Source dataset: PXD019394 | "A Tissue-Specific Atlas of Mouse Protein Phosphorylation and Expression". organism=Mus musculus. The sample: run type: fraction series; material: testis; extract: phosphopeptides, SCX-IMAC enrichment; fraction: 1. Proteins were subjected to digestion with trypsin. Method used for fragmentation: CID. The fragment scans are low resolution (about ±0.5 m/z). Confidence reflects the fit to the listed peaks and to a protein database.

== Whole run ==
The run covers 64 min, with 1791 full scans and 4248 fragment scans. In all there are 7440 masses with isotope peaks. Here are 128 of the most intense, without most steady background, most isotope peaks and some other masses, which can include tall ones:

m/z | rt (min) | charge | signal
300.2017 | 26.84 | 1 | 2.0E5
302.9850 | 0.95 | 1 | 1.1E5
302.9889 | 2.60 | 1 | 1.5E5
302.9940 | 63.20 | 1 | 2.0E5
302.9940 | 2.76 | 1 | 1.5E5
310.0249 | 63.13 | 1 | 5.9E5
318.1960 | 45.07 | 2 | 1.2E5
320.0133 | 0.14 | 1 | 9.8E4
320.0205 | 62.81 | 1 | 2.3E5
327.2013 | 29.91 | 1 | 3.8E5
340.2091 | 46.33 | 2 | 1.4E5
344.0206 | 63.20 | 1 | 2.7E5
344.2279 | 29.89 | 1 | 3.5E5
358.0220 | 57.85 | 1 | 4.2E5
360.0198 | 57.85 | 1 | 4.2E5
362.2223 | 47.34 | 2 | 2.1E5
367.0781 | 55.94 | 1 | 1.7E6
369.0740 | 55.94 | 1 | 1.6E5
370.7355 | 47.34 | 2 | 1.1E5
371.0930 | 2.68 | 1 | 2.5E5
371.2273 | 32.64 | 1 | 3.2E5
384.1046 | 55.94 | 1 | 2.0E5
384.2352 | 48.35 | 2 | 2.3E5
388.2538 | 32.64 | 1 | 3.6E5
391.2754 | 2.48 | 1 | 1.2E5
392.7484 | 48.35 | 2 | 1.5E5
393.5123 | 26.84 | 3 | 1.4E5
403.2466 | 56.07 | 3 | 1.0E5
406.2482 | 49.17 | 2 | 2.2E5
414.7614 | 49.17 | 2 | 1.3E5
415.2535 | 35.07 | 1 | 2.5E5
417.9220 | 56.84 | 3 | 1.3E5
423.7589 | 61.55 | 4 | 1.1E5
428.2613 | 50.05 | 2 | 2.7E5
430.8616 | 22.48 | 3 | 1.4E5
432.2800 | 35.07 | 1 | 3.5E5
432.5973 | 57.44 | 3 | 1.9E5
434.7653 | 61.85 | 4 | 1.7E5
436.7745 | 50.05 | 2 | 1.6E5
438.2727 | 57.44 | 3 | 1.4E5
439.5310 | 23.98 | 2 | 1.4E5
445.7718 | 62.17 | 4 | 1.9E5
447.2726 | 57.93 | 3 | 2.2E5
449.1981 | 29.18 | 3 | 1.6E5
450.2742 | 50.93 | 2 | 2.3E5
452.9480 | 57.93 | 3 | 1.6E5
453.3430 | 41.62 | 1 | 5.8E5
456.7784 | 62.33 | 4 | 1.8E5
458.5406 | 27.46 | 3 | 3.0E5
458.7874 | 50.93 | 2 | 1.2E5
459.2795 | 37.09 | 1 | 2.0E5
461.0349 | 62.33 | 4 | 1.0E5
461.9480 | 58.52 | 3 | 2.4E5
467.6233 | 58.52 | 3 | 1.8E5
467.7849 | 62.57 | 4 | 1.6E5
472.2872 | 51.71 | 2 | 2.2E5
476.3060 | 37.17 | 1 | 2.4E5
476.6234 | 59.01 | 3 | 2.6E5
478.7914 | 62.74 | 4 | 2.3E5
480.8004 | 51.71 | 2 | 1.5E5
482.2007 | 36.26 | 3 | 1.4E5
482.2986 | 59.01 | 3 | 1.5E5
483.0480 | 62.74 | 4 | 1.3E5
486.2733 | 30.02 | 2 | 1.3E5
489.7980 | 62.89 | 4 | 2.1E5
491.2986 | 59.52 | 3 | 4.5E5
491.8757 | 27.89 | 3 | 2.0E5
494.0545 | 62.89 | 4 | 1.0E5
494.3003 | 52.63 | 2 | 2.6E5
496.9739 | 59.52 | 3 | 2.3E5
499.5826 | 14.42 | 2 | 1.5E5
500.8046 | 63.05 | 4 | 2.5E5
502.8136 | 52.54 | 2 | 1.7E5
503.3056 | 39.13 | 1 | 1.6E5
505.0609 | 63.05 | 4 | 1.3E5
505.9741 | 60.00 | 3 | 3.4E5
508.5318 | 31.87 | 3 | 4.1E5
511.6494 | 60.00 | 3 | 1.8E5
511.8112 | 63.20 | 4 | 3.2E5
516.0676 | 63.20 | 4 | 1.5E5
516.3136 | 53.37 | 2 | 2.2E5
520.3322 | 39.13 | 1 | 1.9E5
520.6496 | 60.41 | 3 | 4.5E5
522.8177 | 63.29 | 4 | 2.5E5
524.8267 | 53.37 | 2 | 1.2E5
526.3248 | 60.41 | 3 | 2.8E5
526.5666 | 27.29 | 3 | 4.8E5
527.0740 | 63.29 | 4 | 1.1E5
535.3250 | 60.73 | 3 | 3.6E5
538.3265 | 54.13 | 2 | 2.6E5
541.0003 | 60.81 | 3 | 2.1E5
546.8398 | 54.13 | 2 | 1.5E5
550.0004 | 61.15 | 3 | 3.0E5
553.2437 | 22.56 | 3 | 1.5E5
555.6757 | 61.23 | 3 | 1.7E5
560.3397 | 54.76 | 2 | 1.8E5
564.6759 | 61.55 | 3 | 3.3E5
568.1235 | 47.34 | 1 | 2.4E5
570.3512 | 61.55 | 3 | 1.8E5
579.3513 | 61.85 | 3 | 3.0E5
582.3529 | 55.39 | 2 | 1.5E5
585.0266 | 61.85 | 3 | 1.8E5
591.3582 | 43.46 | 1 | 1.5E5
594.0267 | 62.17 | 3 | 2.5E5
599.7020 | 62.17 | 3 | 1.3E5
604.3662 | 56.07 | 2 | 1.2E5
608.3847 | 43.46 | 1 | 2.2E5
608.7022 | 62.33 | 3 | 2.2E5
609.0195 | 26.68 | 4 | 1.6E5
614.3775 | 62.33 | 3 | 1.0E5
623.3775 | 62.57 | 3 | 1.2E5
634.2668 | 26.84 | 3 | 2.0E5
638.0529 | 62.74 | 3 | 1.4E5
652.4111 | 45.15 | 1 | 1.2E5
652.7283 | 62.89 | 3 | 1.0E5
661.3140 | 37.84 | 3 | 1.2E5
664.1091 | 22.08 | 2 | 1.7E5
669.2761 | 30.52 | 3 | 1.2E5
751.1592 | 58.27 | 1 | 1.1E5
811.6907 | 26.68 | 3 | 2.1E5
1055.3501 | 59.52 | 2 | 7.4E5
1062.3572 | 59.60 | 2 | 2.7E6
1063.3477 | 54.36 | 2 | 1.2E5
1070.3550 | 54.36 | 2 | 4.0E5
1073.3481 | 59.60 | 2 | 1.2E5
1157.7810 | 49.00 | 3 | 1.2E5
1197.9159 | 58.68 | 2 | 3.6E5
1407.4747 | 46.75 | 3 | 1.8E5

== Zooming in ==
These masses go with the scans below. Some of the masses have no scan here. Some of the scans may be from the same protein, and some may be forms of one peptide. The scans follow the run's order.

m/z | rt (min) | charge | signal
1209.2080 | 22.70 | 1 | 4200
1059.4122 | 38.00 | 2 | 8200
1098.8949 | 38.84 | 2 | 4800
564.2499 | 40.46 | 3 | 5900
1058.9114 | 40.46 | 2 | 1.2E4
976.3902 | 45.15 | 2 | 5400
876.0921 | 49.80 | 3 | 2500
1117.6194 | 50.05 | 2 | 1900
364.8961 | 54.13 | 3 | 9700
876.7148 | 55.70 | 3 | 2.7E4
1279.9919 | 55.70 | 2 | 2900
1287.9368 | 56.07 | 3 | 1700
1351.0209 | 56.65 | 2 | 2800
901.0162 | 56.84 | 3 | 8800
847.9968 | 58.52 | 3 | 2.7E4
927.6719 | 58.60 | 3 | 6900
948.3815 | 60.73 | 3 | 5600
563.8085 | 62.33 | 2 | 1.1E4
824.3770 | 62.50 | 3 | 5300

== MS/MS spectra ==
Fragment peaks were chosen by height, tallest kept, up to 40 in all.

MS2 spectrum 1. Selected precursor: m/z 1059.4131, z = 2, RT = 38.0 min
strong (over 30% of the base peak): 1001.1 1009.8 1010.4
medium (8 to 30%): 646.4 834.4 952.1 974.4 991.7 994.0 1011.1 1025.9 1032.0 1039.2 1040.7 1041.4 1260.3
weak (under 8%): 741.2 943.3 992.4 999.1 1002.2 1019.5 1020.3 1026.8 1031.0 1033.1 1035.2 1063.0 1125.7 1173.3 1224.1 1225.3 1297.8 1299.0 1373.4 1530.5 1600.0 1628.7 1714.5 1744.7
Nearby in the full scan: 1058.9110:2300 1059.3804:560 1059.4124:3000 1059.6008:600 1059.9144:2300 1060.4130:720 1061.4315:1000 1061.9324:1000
Assignments: 1001.1 (y8); 1010.4 (prec-H3PO4^2); 1260.3 (y11); 646.4 (y5 or y12-H3PO4^2); 974.4 (y9-H3PO4); 834.4 (y7); 1002.2 (y8 isotope); 1373.4 (b14-H3PO4); 1714.5 (b16); 1744.7 (y15); 1173.3 (y10)
Assignment: SATLS[Phospho]STESTAS[Phospho]GMQDEVR picked at isotope +1
Confidence: very weak
Runners-up: SATLSS[Phospho]TESTAS[Phospho]GMQDEVR picked at isotope +1 - very weak; S[Phospho]ATLSSTESTAS[Phospho]GMQDEVR picked at isotope +1 - very weak; S[Phospho]ATLSSTEST[Phospho]ASGMQDEVR picked at isotope +1 - very weak
Source protein: A-kinase anchor protein 12 (Akap12, Q9WTQ5), if the peptide is right

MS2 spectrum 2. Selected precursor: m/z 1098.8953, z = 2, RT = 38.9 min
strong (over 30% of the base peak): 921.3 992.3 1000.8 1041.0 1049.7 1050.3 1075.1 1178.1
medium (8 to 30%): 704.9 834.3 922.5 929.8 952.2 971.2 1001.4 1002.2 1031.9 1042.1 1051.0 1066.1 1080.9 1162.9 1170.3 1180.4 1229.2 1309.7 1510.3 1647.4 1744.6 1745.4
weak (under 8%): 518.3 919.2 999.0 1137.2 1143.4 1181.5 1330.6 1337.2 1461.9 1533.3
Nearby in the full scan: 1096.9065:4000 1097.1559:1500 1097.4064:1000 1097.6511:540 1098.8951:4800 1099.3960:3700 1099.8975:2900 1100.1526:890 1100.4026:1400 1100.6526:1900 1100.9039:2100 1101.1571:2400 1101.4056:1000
Assignments: 1050.3 (prec-H3PO4^2); 992.3 (y9); 921.3 (y8); 1178.1 (b11-H3PO4); 834.3 (y7); 922.5 (y8 isotope); 1309.7 (y12); 1180.4 (y11); 1744.6 (y15); 1745.4 (y15 isotope); 929.8 (y16^2); 999.0 (b8-H2O); 1533.3 (b14-H2O); 1181.5 (y11 isotope); 919.2 (b8-H3PO4); 518.3 (y4)
Assignment: S[Phospho]ATLS[Phospho]S[Phospho]TESTASGMQDEVR
Confidence: weak
Runners-up: SAT[Phospho]LS[Phospho]S[Phospho]TESTASGMQDEVR - very weak; S[Phospho]ATLS[Phospho]ST[Phospho]ESTASGMQDEVR - very weak; S[Phospho]ATLSS[Phospho]T[Phospho]ESTASGMQDEVR - very weak
Source protein: A-kinase anchor protein 12 (Akap12, Q9WTQ5), if the peptide is right

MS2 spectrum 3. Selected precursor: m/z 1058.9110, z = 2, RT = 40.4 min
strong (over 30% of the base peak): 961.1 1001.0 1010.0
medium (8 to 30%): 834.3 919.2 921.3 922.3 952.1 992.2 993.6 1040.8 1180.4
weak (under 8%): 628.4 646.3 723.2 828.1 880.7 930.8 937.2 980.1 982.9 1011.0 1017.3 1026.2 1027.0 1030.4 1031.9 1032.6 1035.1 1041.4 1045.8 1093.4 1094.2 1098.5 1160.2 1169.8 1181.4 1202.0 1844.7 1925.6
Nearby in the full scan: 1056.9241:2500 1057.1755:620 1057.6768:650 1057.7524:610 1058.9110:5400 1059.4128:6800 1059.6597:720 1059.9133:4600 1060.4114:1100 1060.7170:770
Assignments: 1010.0 (prec-H3PO4^2); 921.3 (y8); 992.2 (y9); 1180.4 (y11); 834.3 (y7); 922.3 (y8 isotope); 919.2 (b8-H2O); 1181.4 (y11 isotope); 930.8 (y17-H3PO4^2); 1093.4 (y10); 1098.5 (b11-H3PO4); 1844.7 (b18-H3PO4); 1925.6 (b18-NH3); 937.2 (b8)
Assignment: SATLS[Phospho]S[Phospho]TESTASGMQDEVR
Confidence: weak
Runners-up: SAT[Phospho]LSS[Phospho]TESTASGMQDEVR - very weak; SATLS[Phospho]ST[Phospho]ESTASGMQDEVR - very weak; SAT[Phospho]LS[Phospho]STESTASGMQDEVR - very weak
Source protein: A-kinase anchor protein 12 (Akap12, Q9WTQ5), if the peptide is right

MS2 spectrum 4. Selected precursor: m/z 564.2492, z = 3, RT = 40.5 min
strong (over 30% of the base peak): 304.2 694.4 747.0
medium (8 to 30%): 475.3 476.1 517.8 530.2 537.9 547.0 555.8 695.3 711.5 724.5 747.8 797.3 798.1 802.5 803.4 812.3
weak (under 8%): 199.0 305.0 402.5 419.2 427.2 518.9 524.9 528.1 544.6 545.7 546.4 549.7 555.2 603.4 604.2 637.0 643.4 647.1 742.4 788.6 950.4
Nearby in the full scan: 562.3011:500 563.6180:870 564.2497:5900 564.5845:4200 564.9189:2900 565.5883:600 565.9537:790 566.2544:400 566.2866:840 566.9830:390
Assignments: 694.4 (b12^2); 747.0 (y12^2); 304.2 (y2); 724.5 (b7-H2O); 475.3 (y7^2); 812.3 (y6); 711.5 (y11^2); 530.2 (b5); 797.3 (y13^2); 419.2 (y3); 524.9 (y8^2); 637.0 (b11^2); 199.0 (b2); 742.4 (b7); 643.4 (b6)
Assignment: PTAEMLVHDYDDER
Confidence: very strong
Source protein: Mesoderm induction early response protein 3 (Mier3, Q3UHF3)

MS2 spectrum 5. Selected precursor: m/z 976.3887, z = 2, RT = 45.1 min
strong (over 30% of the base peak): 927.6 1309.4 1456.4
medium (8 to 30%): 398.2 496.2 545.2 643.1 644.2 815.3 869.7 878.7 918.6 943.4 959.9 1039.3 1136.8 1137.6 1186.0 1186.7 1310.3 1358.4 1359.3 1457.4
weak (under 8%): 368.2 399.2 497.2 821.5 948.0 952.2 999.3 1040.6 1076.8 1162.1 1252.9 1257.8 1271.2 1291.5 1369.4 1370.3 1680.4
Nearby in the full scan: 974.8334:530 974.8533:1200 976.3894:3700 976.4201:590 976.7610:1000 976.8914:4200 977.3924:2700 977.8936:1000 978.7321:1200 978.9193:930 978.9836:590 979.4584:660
Assignments: 927.6 (prec-H3PO4^2); 1456.4 (b13); 1309.4 (b12); 815.3 (y7); 398.2 (y4-H3PO4); 643.1 (y5); 1358.4 (b13-H3PO4); 1137.6 (b10); 496.2 (y4); 545.2 (y5-H3PO4); 1359.3 (b13-H3PO4 isotope); 644.2 (y5 isotope); 1039.3 (b10-H3PO4); 1310.3 (b12 isotope); 497.2 (y4 isotope); 821.5 (y15-H3PO4^2); 1291.5 (b12-H2O); 1369.4 (y11); 1370.3 (y11 isotope)
Assignment: VLLAADS[Phospho]EEEGDFPS[Phospho]GR
Confidence: strong
Source protein: Mediator of DNA damage checkpoint protein 1 (Mdc1, Q5PSV9)

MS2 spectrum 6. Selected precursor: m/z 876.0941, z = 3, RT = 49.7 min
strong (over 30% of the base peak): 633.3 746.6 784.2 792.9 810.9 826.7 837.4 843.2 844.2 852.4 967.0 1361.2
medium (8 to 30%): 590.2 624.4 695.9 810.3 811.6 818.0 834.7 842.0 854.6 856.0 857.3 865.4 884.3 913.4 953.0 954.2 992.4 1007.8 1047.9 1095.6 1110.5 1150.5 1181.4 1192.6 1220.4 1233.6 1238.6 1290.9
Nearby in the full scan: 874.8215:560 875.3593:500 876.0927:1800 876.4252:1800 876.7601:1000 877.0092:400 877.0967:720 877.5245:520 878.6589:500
Assignments: nothing assigned
Assignment: none found

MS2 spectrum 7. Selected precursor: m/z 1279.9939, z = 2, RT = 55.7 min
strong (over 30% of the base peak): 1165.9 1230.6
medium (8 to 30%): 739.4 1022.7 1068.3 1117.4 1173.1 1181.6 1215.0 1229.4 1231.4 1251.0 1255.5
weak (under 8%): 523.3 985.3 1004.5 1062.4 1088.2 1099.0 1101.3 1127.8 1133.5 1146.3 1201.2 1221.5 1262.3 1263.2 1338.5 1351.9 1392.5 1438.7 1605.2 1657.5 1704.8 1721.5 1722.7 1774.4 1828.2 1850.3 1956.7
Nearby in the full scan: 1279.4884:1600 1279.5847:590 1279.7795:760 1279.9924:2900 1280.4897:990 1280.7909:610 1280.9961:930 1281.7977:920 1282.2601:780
Assignments: 1230.6 (prec-H3PO4^2); 1165.9 (y18^2); 739.4 (y6); 1068.3 (b9-H3PO4); 1229.4 (y10); 1117.4 (y18-H3PO4^2); 1392.5 (y11); 1657.5 (y13-NH3); 985.3 (y8); 1721.5 (b14-H3PO4); 1956.7 (y15); 523.3 (y4)
Assignment: VQLNFS[Phospho]DS[Phospho]DYEDFVESTQM[Oxidation]K picked at isotope +1
Confidence: moderate
Runners-up: VQLNFS[Phospho]DSDY[Phospho]EDFVESTQM[Oxidation]K picked at isotope +1 - very weak; VQLNFSDS[Phospho]DY[Phospho]EDFVESTQM[Oxidation]K picked at isotope +1 - very weak
Source protein: Predicted gene, 61610 (Gm61610, A0ABA7IXF1)

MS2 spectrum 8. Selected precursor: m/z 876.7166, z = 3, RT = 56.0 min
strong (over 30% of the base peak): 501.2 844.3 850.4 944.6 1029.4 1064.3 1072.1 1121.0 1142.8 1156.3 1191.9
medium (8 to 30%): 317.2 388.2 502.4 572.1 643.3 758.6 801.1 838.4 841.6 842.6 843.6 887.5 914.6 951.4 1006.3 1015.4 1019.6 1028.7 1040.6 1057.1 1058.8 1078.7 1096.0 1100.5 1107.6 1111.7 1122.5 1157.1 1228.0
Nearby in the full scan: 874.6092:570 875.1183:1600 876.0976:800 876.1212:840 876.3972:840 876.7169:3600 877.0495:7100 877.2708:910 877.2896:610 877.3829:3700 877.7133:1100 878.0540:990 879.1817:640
Assignments: 1156.3 (b21^2); 1191.9 (b22^2); 850.4 (y15^2); 1121.0 (b20^2); 501.2 (y5); 1064.3 (b19^2); 944.6 (b17-H3PO4^2); 844.3 (prec-H3PO4^3); 1142.8 (b22-H3PO4^2); 1072.1 (y19^2 or b20-H3PO4^2); 1029.4 (b18^2); 388.2 (y4); 1015.4 (b19-H3PO4^2); 914.6 (y16^2); 1228.0 (b23^2); 1122.5 (y20^2); 317.2 (y3); 572.1 (y6); 887.5 (y9); 1107.6 (b21-H3PO4^2); 643.3 (y7); 1006.3 (y18^2)
Assignment: LSAITMALQYGS[Phospho]ES[Phospho]EEDAALAAAR
Confidence: weak
Runners-up: LSAITMALQY[Phospho]GSES[Phospho]EEDAALAAAR - very weak; LSAITMALQY[Phospho]GS[Phospho]ESEEDAALAAAR - very weak
Source protein: Protein polybromo-1 (Pbrm1, Q8BSQ9)

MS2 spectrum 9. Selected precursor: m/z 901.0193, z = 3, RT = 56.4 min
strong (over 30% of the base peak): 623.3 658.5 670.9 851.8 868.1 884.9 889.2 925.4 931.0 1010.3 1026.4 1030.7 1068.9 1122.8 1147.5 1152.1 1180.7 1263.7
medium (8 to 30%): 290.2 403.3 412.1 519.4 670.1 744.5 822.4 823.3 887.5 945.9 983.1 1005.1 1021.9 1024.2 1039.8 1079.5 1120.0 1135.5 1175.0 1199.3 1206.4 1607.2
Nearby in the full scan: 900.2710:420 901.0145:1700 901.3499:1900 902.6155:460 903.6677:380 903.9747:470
Assignments: 1180.7 (y21^2); 623.3 (y5); 290.2 (y2); 1039.8 (b20^2 or y18-H3PO4^2); 403.3 (y3); 519.4 (y8^2); 1079.5 (y18-H2O^2); 1206.4 (b23^2); 412.1 (b5)
Assignment: GLAVAGGGES[Phospho]SDS[Phospho]EDDGWDIGYLDR
Confidence: weak
Runners-up: GLAVAGGGESS[Phospho]DS[Phospho]EDDGWDIGYLDR - very weak; GLAVAGGGES[Phospho]S[Phospho]DSEDDGWDIGYLDR - very weak
Source protein: Ankyrin repeat, SAM and basic leucine zipper domain-containing protein 1 (Asz1, Q8VD46)

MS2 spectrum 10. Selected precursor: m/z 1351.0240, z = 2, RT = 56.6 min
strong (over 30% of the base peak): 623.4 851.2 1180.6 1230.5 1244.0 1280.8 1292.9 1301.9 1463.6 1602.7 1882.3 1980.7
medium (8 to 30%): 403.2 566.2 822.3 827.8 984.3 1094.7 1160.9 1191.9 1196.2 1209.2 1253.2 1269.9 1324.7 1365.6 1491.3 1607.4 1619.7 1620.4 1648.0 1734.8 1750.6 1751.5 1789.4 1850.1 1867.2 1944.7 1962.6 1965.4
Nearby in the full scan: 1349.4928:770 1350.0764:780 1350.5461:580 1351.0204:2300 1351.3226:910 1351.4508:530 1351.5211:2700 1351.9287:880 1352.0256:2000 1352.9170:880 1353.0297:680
Assignments: 1301.9 (prec-H3PO4^2); 1230.5 (y22^2); 1980.7 (b20-H3PO4); 623.4 (y5); 851.2 (y7); 1094.7 (y9); 1209.2 (y10); 1965.4 (b19); 1324.7 (y11); 403.2 (y3); 1607.4 (b16); 1620.4 (y13); 566.2 (y4)
Assignment: GLAVAGGGES[Phospho]SDS[Phospho]EDDGWDIGYLDR
Confidence: weak
Runners-up: GLAVAGGGESS[Phospho]DS[Phospho]EDDGWDIGYLDR - very weak; GLAVAGGGES[Phospho]S[Phospho]DSEDDGWDIGYLDR - very weak
Source protein: Ankyrin repeat, SAM and basic leucine zipper domain-containing protein 1 (Asz1, Q8VD46)

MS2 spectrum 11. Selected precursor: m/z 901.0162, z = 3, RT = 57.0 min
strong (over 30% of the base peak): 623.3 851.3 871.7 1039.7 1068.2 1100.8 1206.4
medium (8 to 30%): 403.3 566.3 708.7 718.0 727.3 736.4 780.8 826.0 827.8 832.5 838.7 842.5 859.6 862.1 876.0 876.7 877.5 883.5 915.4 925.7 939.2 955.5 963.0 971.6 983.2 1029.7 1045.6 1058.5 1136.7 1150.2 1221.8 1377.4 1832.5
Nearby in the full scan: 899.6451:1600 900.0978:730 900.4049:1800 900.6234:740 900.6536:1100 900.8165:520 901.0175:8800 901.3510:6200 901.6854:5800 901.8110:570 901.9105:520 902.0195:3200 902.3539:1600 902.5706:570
Assignments: 1039.7 (b20^2 or y18-H3PO4^2); 623.3 (y5); 851.3 (y7); 1206.4 (b23^2); 1068.2 (b21^2 or y19-H3PO4^2); 1100.8 (b22-H3PO4^2); 1377.4 (b14); 925.7 (b18^2); 876.7 (b18-H3PO4^2); 1150.2 (b22^2); 736.4 (y6); 403.3 (y3); 566.3 (y4); 1136.7 (y20-H2O^2); 727.3 (y12^2); 983.2 (b19^2)
Assignment: GLAVAGGGES[Phospho]S[Phospho]DSEDDGWDIGYLDR
Confidence: weak
Runners-up: GLAVAGGGES[Phospho]SDS[Phospho]EDDGWDIGYLDR - very weak; GLAVAGGGESS[Phospho]DS[Phospho]EDDGWDIGYLDR - very weak
Source protein: Ankyrin repeat, SAM and basic leucine zipper domain-containing protein 1 (Asz1, Q8VD46)

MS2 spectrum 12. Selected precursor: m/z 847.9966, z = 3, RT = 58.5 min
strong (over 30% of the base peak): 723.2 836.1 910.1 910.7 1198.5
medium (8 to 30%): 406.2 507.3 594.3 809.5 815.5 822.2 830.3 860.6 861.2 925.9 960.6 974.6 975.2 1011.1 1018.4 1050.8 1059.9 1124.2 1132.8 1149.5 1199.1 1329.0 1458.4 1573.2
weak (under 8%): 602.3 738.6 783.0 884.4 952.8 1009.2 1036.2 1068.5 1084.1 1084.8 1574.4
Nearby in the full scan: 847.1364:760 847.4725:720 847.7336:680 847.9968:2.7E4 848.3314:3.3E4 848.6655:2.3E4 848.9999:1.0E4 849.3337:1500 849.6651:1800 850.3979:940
Assignments: 1198.5 (b19^2); 910.7 (b14^2); 723.2 (y6); 1059.9 (b17-H2O^2); 594.3 (y5); 815.5 (prec-H3PO4^3); 860.6 (b13^2); 1018.4 (b16^2); 974.6 (b15^2); 507.3 (y4); 830.3 (y13^2); 925.9 (b15-H3PO4^2); 406.2 (y3); 1132.8 (b18^2); 822.2 (y7); 1458.4 (b11); 738.6 (b12-H3PO4^2); 602.3 (b5); 1084.1 (b18-H3PO4^2); 884.4 (b7); 1009.2 (b16-H2O^2); 1068.5 (b9-H3PO4)
Assignment: VQLNFS[Phospho]DS[Phospho]DYEDFVESTQMK
Confidence: moderate
Runners-up: VQLNFS[Phospho]DSDY[Phospho]EDFVESTQMK - very weak
Source protein: Predicted gene, 61610 (Gm61610, A0ABA7IXF1)

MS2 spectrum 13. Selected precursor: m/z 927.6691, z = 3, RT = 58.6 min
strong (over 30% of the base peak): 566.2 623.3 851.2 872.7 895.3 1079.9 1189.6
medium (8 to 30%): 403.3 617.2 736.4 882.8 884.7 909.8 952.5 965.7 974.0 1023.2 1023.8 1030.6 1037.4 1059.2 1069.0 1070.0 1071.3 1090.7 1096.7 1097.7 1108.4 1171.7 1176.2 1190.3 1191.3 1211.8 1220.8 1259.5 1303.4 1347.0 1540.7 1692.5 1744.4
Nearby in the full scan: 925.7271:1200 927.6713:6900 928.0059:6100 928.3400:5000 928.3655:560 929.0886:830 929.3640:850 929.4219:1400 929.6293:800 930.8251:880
Assignments: 623.3 (y5); 1079.9 (b20^2); 895.3 (prec-H3PO4^3); 1189.6 (b22^2); 851.2 (y7); 566.2 (y4); 872.7 (b17^2); 736.4 (y6); 1108.4 (b21^2); 965.7 (b18^2); 1030.6 (b20-H3PO4^2); 403.3 (y3); 1059.2 (b21-H3PO4^2); 1744.4 (b17); 1023.2 (b19^2); 1220.8 (y21^2); 1037.4 (y8)
Assignment: GLAVAGGGES[Phospho]S[Phospho]DS[Phospho]EDDGWDIGYLDR
Confidence: moderate
Source protein: Ankyrin repeat, SAM and basic leucine zipper domain-containing protein 1 (Asz1, Q8VD46), if the peptide is right

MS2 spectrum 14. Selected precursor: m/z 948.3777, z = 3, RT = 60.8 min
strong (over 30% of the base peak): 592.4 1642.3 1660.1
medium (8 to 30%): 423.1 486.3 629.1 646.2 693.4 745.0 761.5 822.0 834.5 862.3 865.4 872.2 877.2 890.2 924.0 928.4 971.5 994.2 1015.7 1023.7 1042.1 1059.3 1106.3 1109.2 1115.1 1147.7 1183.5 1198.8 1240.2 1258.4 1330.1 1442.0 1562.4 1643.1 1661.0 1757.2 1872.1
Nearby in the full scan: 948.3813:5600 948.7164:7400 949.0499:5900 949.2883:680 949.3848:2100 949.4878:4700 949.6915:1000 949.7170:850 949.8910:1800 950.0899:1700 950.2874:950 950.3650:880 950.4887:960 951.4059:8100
Assignments: 592.4 (y11^2); 1660.1 (b13); 1642.3 (b13-H2O); 486.3 (y9^2); 1183.5 (y11); 761.5 (y7); 1106.3 (y19^2); 1643.1 (b13-H2O isotope); 971.5 (y9); 1147.7 (b19^2); 1757.2 (b14); 1042.1 (b17^2); 1258.4 (b10-NH3); 1198.8 (b20^2); 1562.4 (b13-H3PO4); 646.2 (y6); 1661.0 (b13 isotope)
Assignment: [Gln->pyro-Glu]-QFDEES[Phospho]LESFS[Phospho]SMPDPIDPTTVTK
Confidence: very weak
Runners-up: [Gln->pyro-Glu]-QFDEES[Phospho]LES[Phospho]FSSMPDPIDPTTVTK - very weak; [Gln->pyro-Glu]-QFDEESLES[Phospho]FS[Phospho]SMPDPIDPTTVTK - very weak; [Gln->pyro-Glu]-QFDEES[Phospho]LESFSS[Phospho]MPDPIDPTTVTK - very weak
Source protein: Pericentriolar material 1 protein (Pcm1, Q9R0L6), if the peptide is right

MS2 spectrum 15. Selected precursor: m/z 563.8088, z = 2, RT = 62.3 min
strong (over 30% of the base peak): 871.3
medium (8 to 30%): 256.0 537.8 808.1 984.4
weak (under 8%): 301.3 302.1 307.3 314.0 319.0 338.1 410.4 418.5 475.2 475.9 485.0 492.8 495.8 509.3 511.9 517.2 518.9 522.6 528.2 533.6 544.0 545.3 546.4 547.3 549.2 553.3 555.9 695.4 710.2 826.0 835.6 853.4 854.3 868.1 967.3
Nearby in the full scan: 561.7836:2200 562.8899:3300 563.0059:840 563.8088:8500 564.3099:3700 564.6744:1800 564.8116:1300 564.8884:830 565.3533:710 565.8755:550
Assignments: nothing assigned
Assignment: unknown

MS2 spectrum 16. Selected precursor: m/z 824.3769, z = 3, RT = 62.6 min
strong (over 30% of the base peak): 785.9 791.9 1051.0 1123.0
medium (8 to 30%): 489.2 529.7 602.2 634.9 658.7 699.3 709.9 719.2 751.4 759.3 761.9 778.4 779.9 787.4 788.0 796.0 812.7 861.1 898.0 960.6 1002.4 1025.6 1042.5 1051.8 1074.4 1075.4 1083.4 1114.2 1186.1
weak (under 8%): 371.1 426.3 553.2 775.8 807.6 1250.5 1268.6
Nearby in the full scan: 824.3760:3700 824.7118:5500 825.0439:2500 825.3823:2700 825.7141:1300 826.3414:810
Assignments: 791.9 (prec-H3PO4^3); 1123.0 (y20^2); 1051.0 (y18^2); 759.3 (y13^2); 861.1 (y15^2); 787.4 (y14^2); 634.9 (b12^2); 761.9 (b15-H3PO4^2); 489.2 (y9-H3PO4^2); 751.4 (b7); 1042.5 (b10); 699.3 (b13^2); 709.9 (y13-H3PO4^2); 602.2 (y10^2); 778.4 (y14-H2O^2); 658.7 (y11^2); 1002.4 (y17^2); 371.1 (b4); 1250.5 (b12-H2O); 1268.6 (b12); 426.3 (y7^2)
Assignment: LIGSPPWFGSLIQGS[Phospho]PNSS[Phospho]PNR
Confidence: strong
Runners-up: LIGSPPWFGSLIQGS[Phospho]PNS[Phospho]SPNR - very weak
Source protein: Inactive serine/threonine-protein kinase TEX14 (Tex14, Q7M6U3)

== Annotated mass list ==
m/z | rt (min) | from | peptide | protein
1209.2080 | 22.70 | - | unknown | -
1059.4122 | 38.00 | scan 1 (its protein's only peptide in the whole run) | SATLS[Phospho]STESTAS[Phospho]GMQDEVR picked at isotope +1 (only a guess) | Akap12, if the peptide is right (rests on one peptide)
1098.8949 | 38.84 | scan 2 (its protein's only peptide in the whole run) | S[Phospho]ATLS[Phospho]S[Phospho]TESTASGMQDEVR (only a guess) | Akap12, if the peptide is right (rests on one peptide)
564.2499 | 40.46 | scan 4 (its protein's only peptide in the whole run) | PTAEMLVHDYDDER | Mier3 (rests on one peptide)
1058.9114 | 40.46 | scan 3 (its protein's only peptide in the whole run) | SATLS[Phospho]S[Phospho]TESTASGMQDEVR (only a guess) | Akap12, if the peptide is right (rests on one peptide)
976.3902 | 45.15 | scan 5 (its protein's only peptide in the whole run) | VLLAADS[Phospho]EEEGDFPS[Phospho]GR | Mdc1 (rests on one peptide)
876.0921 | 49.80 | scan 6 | unknown | -
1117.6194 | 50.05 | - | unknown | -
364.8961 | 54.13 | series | likely an ethoxylated polymer, one of a series with steps of C2H4O | -
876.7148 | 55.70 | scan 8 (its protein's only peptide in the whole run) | LSAITMALQYGS[Phospho]ES[Phospho]EEDAALAAAR (site uncertain) | Pbrm1 (rests on one peptide)
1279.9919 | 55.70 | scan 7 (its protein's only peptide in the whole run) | VQLNFS[Phospho]DS[Phospho]DYEDFVESTQM[Oxidation]K picked at isotope +1 (site uncertain) | Predicted gene, 61610 (A0ABA7IXF1) (rests on one peptide)
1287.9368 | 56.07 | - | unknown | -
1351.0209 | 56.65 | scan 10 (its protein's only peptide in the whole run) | GLAVAGGGES[Phospho]SDS[Phospho]EDDGWDIGYLDR (site uncertain) | Asz1 (rests on one peptide)
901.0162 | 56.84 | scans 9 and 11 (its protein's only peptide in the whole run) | GLAVAGGGES[Phospho]S[Phospho]DSEDDGWDIGYLDR (site uncertain) | Asz1 (rests on one peptide)
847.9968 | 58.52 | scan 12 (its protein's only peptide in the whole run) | VQLNFS[Phospho]DS[Phospho]DYEDFVESTQMK (site uncertain) | Predicted gene, 61610 (A0ABA7IXF1) (rests on one peptide)
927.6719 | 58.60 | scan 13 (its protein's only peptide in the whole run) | GLAVAGGGES[Phospho]S[Phospho]DS[Phospho]EDDGWDIGYLDR (uncertain) | Asz1, if the peptide is right (rests on one peptide)
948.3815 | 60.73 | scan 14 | [Gln->pyro-Glu]-QFDEES[Phospho]LESFS[Phospho]SMPDPIDPTTVTK (only a guess) | Pcm1, if the peptide is right
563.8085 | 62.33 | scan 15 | unknown | -
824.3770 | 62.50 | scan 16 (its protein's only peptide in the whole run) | LIGSPPWFGSLIQGS[Phospho]PNSS[Phospho]PNR (site uncertain) | Tex14 (rests on one peptide)